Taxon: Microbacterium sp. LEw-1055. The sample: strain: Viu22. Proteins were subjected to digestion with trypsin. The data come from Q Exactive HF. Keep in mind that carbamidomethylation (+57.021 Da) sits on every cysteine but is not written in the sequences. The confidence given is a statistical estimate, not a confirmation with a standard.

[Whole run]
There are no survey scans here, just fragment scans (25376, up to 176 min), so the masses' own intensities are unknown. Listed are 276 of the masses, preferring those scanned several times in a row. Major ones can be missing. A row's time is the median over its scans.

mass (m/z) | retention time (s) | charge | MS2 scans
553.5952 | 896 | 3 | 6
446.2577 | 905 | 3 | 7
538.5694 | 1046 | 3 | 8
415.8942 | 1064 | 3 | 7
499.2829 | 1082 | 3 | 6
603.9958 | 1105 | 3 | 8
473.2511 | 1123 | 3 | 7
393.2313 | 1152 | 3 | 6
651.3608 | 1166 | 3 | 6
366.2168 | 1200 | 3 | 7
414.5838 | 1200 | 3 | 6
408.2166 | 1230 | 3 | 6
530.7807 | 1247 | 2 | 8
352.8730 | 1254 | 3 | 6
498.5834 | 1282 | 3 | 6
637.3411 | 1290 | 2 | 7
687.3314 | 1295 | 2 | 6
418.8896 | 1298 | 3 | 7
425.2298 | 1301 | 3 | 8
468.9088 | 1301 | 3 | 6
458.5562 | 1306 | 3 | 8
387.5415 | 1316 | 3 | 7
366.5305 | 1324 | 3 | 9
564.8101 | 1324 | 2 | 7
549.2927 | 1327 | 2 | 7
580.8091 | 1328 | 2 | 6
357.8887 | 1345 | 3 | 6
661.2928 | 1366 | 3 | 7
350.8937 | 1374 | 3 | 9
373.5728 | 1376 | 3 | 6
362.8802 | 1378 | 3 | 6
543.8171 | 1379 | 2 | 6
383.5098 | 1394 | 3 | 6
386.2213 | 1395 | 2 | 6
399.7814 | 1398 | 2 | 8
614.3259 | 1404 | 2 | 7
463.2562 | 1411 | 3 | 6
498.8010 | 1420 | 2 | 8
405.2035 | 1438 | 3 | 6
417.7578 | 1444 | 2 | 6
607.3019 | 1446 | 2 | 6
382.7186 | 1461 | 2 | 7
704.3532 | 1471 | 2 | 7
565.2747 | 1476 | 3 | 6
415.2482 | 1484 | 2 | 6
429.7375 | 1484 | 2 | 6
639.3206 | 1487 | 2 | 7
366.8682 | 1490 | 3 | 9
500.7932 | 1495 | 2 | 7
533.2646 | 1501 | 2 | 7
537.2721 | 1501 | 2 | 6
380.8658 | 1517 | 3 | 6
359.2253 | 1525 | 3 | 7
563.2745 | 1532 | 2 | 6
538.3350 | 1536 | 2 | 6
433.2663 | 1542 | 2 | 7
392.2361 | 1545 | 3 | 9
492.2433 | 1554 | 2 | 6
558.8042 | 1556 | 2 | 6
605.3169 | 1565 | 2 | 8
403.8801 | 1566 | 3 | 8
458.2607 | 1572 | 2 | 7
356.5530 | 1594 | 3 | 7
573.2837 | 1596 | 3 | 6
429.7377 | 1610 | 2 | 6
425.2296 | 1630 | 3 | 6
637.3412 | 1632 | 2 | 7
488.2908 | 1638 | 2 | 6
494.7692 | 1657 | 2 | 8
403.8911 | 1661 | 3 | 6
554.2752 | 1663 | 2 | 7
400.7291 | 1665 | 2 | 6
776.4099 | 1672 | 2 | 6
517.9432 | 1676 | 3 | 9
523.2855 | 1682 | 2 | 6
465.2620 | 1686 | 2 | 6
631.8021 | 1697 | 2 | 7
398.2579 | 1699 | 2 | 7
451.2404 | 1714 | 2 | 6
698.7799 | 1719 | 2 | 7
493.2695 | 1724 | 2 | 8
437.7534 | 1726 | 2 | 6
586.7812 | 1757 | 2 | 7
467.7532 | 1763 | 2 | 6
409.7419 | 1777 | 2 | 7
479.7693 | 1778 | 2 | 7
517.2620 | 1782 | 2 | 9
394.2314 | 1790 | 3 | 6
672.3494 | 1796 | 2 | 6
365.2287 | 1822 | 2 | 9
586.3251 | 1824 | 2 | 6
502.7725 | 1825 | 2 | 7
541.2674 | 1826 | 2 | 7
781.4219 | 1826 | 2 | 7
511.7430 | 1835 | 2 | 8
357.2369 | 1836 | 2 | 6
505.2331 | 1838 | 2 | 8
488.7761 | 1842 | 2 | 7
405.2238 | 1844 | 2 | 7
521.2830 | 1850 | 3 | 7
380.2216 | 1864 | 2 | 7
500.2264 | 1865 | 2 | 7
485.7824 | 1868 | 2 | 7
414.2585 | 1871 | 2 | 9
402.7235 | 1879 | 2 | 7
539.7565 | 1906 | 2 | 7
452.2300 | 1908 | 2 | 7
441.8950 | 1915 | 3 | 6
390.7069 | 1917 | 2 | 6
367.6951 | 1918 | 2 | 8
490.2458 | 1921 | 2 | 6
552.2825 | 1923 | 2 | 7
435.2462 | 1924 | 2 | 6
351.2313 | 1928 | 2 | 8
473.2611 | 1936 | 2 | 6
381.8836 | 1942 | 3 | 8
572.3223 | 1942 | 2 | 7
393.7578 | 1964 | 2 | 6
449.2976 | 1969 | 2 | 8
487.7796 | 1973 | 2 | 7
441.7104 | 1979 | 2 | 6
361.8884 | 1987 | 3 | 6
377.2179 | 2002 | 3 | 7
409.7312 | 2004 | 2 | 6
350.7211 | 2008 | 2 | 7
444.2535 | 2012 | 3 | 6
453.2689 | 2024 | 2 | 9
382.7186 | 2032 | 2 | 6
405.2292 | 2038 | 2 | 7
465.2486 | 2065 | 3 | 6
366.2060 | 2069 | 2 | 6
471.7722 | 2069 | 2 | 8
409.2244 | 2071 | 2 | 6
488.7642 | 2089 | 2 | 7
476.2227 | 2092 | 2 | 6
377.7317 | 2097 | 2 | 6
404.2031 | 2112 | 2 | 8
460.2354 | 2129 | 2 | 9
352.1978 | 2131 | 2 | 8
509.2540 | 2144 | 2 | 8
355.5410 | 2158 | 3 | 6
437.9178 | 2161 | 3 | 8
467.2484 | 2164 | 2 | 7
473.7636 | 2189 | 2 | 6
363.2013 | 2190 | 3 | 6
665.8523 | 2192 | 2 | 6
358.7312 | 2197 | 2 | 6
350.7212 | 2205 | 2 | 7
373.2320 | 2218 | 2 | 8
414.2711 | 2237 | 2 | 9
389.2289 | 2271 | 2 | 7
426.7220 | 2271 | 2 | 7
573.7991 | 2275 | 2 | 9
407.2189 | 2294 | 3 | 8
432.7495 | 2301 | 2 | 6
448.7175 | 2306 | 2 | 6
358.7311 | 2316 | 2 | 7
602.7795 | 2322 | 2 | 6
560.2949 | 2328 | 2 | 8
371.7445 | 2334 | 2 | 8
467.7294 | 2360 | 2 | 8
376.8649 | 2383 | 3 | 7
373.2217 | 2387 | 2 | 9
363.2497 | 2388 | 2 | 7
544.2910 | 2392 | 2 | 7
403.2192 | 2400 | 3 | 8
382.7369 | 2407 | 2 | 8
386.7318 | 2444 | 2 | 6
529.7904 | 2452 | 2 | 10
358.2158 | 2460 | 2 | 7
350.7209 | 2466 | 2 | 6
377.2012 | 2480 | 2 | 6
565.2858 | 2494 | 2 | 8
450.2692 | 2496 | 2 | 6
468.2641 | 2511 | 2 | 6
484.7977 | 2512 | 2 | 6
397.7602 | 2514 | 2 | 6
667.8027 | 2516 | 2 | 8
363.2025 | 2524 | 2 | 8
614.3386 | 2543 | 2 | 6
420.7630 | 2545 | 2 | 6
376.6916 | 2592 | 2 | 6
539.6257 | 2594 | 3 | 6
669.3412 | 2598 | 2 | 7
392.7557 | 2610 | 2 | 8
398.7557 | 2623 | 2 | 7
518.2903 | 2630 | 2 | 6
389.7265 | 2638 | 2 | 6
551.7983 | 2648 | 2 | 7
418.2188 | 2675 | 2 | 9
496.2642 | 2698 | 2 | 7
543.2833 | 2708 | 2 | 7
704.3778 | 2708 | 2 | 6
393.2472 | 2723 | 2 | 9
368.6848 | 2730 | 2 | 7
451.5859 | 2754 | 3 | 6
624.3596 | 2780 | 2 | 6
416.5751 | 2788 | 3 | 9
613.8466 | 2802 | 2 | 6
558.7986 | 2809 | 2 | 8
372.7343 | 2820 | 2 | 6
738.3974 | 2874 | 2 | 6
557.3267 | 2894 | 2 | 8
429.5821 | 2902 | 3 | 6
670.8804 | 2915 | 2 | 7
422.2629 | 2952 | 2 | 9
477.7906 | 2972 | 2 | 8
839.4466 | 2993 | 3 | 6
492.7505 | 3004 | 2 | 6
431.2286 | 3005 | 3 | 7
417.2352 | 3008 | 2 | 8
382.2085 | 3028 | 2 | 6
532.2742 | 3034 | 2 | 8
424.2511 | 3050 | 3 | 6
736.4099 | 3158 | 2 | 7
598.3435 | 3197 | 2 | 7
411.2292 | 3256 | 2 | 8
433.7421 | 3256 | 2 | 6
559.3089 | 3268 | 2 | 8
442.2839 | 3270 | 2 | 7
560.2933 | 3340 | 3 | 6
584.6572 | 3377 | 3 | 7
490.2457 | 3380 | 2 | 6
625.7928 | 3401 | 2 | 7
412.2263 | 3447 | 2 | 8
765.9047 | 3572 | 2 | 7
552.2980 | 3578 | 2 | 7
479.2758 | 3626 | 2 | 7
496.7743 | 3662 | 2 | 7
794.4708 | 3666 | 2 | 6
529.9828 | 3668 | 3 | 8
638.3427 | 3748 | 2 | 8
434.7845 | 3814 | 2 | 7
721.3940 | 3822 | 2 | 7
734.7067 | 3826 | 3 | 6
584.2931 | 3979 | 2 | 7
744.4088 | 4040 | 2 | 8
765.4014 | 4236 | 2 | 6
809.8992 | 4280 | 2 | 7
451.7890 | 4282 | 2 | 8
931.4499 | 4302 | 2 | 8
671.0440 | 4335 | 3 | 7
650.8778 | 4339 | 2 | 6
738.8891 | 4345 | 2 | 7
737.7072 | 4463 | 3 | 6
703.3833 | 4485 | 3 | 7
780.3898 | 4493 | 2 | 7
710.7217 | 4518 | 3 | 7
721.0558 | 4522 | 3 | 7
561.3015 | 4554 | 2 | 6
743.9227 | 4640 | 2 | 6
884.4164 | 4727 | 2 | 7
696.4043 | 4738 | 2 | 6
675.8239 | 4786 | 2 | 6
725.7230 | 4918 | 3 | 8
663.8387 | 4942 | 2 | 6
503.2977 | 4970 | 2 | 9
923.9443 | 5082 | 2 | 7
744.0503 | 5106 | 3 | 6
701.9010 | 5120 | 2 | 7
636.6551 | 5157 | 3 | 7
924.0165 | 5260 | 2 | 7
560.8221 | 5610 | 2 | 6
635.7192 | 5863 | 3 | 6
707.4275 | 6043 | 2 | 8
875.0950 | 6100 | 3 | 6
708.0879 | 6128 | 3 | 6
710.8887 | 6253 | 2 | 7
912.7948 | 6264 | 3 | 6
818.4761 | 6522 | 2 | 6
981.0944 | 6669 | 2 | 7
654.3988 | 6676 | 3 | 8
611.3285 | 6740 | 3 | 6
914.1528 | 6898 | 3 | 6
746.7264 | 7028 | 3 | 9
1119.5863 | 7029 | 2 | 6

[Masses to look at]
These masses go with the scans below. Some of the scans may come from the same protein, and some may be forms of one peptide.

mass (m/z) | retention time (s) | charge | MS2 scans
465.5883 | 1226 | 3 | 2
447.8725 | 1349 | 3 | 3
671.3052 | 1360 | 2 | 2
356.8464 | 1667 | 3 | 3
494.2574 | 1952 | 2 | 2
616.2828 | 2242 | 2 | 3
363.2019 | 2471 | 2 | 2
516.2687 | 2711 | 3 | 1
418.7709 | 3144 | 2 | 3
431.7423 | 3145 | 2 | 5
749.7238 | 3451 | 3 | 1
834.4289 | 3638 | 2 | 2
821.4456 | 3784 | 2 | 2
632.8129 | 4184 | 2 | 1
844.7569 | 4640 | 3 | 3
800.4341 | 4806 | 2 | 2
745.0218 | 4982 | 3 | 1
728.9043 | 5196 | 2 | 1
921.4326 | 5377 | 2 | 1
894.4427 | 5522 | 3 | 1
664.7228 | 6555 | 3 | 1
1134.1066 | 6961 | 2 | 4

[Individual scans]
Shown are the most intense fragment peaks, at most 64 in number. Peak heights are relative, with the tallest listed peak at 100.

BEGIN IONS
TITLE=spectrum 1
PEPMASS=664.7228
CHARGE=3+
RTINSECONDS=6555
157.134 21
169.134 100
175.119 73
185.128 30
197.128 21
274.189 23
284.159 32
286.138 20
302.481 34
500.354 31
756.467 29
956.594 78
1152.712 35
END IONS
Top candidate: LAEAGLDVAPVSLQQLIVR - highly likely, 90%
Identified fragments:
ion	m/z
a2	157.134
PV-CO internal	169.134
y1	175.119
b2	185.128
PV internal	197.128
y2	274.189
PVS internal	284.159
GLD internal	286.138
y4	500.354
y6	756.467
y8	956.594
y10	1152.712

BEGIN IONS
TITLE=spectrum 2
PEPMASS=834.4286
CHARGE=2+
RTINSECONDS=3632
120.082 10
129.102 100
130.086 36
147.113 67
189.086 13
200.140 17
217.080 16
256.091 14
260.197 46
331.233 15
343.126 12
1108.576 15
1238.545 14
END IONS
Top candidate: DTGSAKFDSTVEVALK - highly likely, 90%
Identified fragments:
ion	m/z
imm. F	120.082
y1-H2O	129.102
y1-NH3	130.086
y1	147.113
a2	189.086
AK internal	200.140
b2	217.080
b3-H2O	256.091
y2	260.197
y3	331.233
b4-H2O	343.126
y10	1108.576
b12	1238.545

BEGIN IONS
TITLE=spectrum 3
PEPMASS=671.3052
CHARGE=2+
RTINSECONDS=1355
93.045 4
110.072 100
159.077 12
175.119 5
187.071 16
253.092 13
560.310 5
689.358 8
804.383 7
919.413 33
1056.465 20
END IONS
Top candidate: DAVHDDELNASR - almost certain, 99%
Identified fragments:
ion	m/z
imm. H	110.072
a2	159.077
y1	175.119
b2	187.071
HD internal	253.092
y5	560.310
y6	689.358
y7	804.383
y8	919.413
y9	1056.465

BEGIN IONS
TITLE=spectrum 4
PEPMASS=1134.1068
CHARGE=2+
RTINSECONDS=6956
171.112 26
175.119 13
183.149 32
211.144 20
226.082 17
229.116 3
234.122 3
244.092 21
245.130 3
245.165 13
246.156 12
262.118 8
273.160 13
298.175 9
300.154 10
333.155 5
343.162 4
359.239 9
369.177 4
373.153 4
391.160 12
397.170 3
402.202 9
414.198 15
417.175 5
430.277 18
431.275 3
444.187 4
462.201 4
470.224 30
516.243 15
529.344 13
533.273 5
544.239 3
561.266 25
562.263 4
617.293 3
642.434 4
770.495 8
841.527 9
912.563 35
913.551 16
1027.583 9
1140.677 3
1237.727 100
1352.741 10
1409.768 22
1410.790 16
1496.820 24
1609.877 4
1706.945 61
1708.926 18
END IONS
Top candidate: AVENFPISGDPLDAAQIVALAR - almost certain, 99%
Identified fragments:
ion	m/z
b2	171.112
y1	175.119
PI-CO internal	183.149
PI internal	211.144
EN-H2O internal	226.082
VE internal	229.116
NF-CO internal	234.122
EN internal	244.092
FP internal	245.130
y2	246.156
NF internal	262.118
PIS internal	298.175
b3	300.154
VEN internal	343.162
y3	359.239
ENF-H2O internal	373.153
ENF internal	391.160
b4-NH3	397.170
b4	414.198
y4	430.277
PISGD internal	470.224
y5	529.344
a5	533.273
b5-NH3	544.239
b5	561.266
y6	642.434
y7	770.495
y8	841.527
y9	912.563
y10	1027.583
y11	1140.677
y12	1237.727
y13	1352.741
y14	1409.768
y15	1496.820
y16	1609.877
y17	1706.945

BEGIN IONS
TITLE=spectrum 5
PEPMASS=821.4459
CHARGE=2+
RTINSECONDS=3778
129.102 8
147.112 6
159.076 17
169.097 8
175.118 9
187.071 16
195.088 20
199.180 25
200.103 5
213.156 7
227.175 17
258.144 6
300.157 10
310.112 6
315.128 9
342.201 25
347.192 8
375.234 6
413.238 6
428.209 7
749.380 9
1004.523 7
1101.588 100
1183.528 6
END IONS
Top candidate: LLDAQPAIASTADVTR - almost certain, 99%
Identified fragments:
ion	m/z
AS internal	159.076
PA internal	169.097
y1	175.118
DA internal	187.071
a2	199.180
AQ internal	200.103
b2	227.175
LDA internal	300.157
DAQ internal	315.128
b3	342.201
y3	375.234
b4	413.238
y7	749.380
y11	1101.588

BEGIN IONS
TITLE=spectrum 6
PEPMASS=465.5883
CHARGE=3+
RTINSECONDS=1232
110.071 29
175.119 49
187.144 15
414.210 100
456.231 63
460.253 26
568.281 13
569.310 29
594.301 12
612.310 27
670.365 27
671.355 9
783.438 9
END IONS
Top candidate: RAADPTLTIGSHR - almost certain, 99%
Identified fragments:
ion	m/z
imm. H	110.071
y1	175.119
b4	414.210
y4	456.231
y5	569.310
b6-H2O	594.301
b6	612.310
y6	670.365

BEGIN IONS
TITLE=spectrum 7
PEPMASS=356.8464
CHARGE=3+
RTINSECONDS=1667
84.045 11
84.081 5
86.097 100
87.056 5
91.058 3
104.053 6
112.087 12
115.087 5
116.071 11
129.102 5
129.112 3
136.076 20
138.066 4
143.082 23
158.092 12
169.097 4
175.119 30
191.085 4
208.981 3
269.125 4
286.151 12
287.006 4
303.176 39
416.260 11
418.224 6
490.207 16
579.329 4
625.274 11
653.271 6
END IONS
Top candidate: SMRDYIQR - almost certain, 99%
Identified fragments:
ion	m/z
imm. Q-NH3	84.045
imm. L/I	86.097
imm. M	104.053
imm. R-NH3	112.087
imm. R	129.112
imm. Y	136.076
y1-NH3	158.092
y1	175.119
a2	191.085
y2-NH3	286.151
y2	303.176
y3	416.260
b4	490.207
y4	579.329
a5	625.274
b5	653.271

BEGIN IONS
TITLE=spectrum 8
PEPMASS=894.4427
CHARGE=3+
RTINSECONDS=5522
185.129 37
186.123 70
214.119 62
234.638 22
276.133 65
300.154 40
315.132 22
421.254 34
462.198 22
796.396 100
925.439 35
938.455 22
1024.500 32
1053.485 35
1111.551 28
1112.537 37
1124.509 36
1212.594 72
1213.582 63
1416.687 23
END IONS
Top candidate: no confident match
Some peaks fit a peptide that may have been co-isolated: IADAGFTSVEPYDFVR (2+), giving b2 185.129, b3 300.154, y3 421.254, y6 796.396, y7 925.439, y10 1212.594, y12 1416.687

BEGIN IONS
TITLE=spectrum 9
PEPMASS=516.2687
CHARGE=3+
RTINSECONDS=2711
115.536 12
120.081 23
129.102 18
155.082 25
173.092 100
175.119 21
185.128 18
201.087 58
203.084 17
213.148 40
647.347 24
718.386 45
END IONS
Top candidate: AEEAIAMIASEKQR - highly likely, 90%
Identified fragments:
ion	m/z
a2	173.092
y1	175.119
AI internal	185.128
b2	201.087
AM internal	203.084
y5	647.347
y6	718.386

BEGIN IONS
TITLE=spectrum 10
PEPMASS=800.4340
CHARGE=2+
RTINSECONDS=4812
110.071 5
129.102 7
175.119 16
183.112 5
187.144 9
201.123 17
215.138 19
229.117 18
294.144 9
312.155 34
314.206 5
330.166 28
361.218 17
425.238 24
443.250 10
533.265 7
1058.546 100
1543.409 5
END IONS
Top candidate: EVTLVPIVSEGDVSR - almost certain, 99%
Identified fragments:
ion	m/z
y1	175.119
TL-CO internal	187.144
a2	201.123
TL internal	215.138
b2	229.117
b3-H2O	312.155
VTL internal	314.206
b3	330.166
y3	361.218
b4-H2O	425.238
b4	443.250
y5	533.265
y10	1058.546

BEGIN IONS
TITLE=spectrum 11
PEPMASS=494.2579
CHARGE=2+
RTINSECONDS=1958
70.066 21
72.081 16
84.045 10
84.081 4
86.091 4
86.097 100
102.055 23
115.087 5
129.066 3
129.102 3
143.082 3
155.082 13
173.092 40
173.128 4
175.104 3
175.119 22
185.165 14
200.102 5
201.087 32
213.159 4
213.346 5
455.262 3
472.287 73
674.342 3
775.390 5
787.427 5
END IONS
Top candidate: AEISDPSLR - more likely than not, 65%; alternatively something unlisted - less likely, 35%
Identified fragments:
ion	m/z
imm. P	70.066
imm. E-H2O	84.045
imm. L/I	86.097
imm. E	102.055
a2	173.092
y1	175.119
b2	201.087
y4-NH3	455.262
y4	472.287
y6	674.342
y7	787.427

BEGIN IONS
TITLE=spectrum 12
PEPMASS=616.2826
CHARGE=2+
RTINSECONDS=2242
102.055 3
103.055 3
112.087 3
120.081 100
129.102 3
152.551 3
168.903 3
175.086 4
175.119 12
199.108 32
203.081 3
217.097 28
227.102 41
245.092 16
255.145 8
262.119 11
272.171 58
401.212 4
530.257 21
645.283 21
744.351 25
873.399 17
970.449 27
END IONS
Top candidate: FNPEVDEEPR - almost certain, 99%
Identified fragments:
ion	m/z
imm. E	102.055
imm. R-NH3	112.087
imm. F	120.081
y1	175.119
PE-CO internal	199.108
PE internal	227.102
b2-NH3	245.092
y2-NH3	255.145
b2	262.119
y2	272.171
y3	401.212
y4	530.257
y5	645.283
y6	744.351
y7	873.399
y8	970.449

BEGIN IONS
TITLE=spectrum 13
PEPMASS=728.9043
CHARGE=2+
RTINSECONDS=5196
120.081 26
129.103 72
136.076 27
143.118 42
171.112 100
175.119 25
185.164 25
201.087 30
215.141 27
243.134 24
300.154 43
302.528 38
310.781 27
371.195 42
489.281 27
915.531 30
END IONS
Top candidate: VAELEEAIIGSGLR - highly likely, 90%
Identified fragments:
ion	m/z
a2	143.118
b2	171.112
y1	175.119
AE internal	201.087
EL-CO internal	215.141
EL internal	243.134
b3	300.154
y5	489.281
y9	915.531

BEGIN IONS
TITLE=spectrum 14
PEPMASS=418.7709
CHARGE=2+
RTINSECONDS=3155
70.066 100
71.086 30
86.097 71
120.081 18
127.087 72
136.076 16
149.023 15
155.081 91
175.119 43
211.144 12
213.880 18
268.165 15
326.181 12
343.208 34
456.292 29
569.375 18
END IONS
Top candidate: GPLLLPAR - almost certain, 99%
Identified fragments:
ion	m/z
imm. P	70.066
imm. L/I	86.097
a2	127.087
b2	155.081
y1	175.119
PL internal	211.144
b3	268.165
y3-NH3	326.181
y3	343.208
y4	456.292
y5	569.375

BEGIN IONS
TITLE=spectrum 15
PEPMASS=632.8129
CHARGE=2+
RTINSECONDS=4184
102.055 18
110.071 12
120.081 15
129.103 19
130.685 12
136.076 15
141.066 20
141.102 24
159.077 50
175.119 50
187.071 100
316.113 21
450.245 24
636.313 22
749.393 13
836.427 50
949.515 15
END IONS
Top candidate: GEELSIADFQR - almost certain, 99%
Identified fragments:
ion	m/z
imm. E	102.055
imm. F	120.081
a2	159.077
y1	175.119
b2	187.071
b3	316.113
y3	450.245
y5	636.313
y6	749.393
y7	836.427
y8	949.515

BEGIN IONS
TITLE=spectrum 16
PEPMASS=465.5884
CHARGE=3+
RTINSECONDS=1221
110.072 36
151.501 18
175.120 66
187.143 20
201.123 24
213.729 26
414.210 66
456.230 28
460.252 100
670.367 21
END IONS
Same precursor as scan 6 and at about the same time. The peaks in common include scan 6's b4, y1, y4 and y6.
Top candidate: RAADPTLTIGSHR - highly likely, 90%
Identified fragments:
ion	m/z
imm. H	110.072
y1	175.120
b4	414.210
y4	456.230
y6	670.367

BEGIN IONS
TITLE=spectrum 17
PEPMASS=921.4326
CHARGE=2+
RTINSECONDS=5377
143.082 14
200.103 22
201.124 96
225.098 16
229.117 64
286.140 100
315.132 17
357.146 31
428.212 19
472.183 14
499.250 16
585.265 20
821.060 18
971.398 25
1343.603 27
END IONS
Top candidate: DLGAAASTALADAELDHSGG - highly likely, 90%
Identified fragments:
ion	m/z
AA internal	143.082
GAA internal	200.103
a2	201.124
HS internal	225.098
b2	229.117
b3	286.140
y4	357.146
b5	428.212
y5	472.183
b6	499.250
y6	585.265
y10	971.398
y14	1343.603

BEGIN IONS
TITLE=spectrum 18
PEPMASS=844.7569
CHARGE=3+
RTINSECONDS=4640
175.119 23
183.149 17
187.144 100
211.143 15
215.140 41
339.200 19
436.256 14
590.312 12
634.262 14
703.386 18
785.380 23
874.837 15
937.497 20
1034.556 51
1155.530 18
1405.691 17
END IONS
Top candidate: TIEPPLQAYDPGSEPPHLAACIR - highly likely, 90%
Identified fragments:
ion	m/z
y1	175.119
PL-CO internal	183.149
a2	187.144
PL internal	211.143
b2	215.140
PLQ internal	339.200
PPLQ internal	436.256
y5	590.312
y6	703.386
y8	937.497
y9	1034.556

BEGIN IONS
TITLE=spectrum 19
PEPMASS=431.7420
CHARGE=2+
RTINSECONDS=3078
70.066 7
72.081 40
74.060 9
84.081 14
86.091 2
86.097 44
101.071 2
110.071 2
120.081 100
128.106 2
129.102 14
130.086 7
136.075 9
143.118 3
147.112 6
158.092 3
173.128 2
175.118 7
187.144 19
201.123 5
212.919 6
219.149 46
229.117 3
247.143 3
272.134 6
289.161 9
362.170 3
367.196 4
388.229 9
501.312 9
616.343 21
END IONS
Top candidate: FVDLVGGR - almost certain, 98%
From: ABC transporter ATP-binding protein (RSA3_02885, A0A147FBA6, Microbacterium testaceum)
Identified fragments:
ion	m/z
imm. V	72.081
imm. L/I	86.097
imm. F	120.081
y1-NH3	158.092
y1	175.118
DL-CO internal	201.123
a2	219.149
DL internal	229.117
b2	247.143
y3-NH3	272.134
y3	289.161
b3	362.170
y4	388.229
y5	501.312
y6	616.343

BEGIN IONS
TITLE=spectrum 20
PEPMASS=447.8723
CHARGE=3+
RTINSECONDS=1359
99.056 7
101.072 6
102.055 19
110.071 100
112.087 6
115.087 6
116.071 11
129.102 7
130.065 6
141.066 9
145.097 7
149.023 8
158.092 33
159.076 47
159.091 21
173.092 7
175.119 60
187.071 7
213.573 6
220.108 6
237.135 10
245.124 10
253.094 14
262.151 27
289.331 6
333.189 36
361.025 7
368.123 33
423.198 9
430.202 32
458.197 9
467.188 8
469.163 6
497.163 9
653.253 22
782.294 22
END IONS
Top candidate: DAVHDDELNASR - almost certain, 99%
Identified fragments:
ion	m/z
imm. E	102.055
imm. H	110.071
imm. R-NH3	112.087
y1-NH3	158.092
a2	159.076
y1	175.119
b2	187.071
VH internal	237.135
y2-NH3	245.124
HD internal	253.094
y2	262.151
y3	333.189
HDD internal	368.123
b4	423.198
y4-NH3	430.202
VHDD internal	467.188
HDDE internal	497.163
b6	653.253
b7	782.294

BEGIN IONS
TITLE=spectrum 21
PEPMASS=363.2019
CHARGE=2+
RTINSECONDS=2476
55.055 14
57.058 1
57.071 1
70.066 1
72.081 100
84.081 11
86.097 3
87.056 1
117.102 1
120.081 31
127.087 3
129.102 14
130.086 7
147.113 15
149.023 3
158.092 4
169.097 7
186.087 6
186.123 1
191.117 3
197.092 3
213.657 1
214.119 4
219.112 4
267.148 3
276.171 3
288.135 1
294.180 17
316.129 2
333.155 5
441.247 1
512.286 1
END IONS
Top candidate: unidentified

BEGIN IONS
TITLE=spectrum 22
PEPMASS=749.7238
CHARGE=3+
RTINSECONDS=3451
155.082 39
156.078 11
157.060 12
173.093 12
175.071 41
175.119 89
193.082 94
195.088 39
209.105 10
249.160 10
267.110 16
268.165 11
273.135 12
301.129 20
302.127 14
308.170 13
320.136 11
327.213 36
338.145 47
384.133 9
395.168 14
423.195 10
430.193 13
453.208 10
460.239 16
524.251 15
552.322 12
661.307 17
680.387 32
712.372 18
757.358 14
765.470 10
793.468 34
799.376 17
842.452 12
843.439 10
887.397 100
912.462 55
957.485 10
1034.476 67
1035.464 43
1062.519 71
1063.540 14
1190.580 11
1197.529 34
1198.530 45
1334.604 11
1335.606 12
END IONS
Top candidate: IGRPQQLYTGAPARDYPGLSS - highly likely, 90%
Identified fragments:
ion	m/z
y2-H2O	175.071
y2	193.082
PGL internal	268.165
b3	327.213
y5	460.239
b5	552.322
b6	680.387
a7	765.470
b7	793.468
y17^2+	912.462
y10	1062.519
y12	1190.580
Probable second peptide in the scan: AEHGLGYAIHYFPEHAYDR (3+), giving y1 175.119, b3 338.145, b4 395.168, y3 453.208, y5 661.307, b8 799.376, y7 887.397, y8 1034.476, y9 1197.529

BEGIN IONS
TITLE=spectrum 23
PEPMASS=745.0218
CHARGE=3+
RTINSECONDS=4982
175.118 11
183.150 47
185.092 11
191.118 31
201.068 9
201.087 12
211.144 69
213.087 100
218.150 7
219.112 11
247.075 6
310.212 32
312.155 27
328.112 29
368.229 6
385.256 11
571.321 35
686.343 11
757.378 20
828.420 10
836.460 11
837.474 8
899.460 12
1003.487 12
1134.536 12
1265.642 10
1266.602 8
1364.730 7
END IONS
Top candidate: AFEAAERDLMAEAAADGEPIR - almost certain, 99%
Identified fragments:
ion	m/z
y1	175.118
a2	191.118
b2	219.112
y3-NH3	368.229
y3	385.256
y5	571.321
y6	686.343
y7	757.378
y8	828.420
y9	899.460
b9	1003.487
b10	1134.536

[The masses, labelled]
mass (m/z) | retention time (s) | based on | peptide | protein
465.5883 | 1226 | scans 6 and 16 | RAADPTLTIGSHR | -
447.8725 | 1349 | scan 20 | DAVHDDELNASR | -
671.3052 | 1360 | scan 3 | DAVHDDELNASR | -
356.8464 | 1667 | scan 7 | SMRDYIQR | -
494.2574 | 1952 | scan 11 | AEISDPSLR (uncertain) | -
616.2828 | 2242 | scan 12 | FNPEVDEEPR | -
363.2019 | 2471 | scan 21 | unknown | -
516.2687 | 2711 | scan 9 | AEEAIAMIASEKQR | -
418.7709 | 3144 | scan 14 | GPLLLPAR | -
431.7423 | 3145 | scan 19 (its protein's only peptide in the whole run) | FVDLVGGR | ABC transporter ATP-binding protein (A0A147FBA6) (rests on one peptide)
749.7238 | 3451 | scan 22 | IGRPQQLYTGAPARDYPGLSS | -
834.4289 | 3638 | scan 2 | DTGSAKFDSTVEVALK | -
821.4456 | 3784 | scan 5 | LLDAQPAIASTADVTR | -
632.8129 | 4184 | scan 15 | GEELSIADFQR | -
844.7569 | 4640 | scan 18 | TIEPPLQAYDPGSEPPHLAACIR | -
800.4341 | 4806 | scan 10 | EVTLVPIVSEGDVSR | -
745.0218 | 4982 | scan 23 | AFEAAERDLMAEAAADGEPIR | -
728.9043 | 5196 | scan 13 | VAELEEAIIGSGLR | -
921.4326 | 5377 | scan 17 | DLGAAASTALADAELDHSGG | -
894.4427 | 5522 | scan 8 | unknown | -
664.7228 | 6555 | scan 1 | LAEAGLDVAPVSLQQLIVR | -
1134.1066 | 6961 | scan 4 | AVENFPISGDPLDAAQIVALAR | -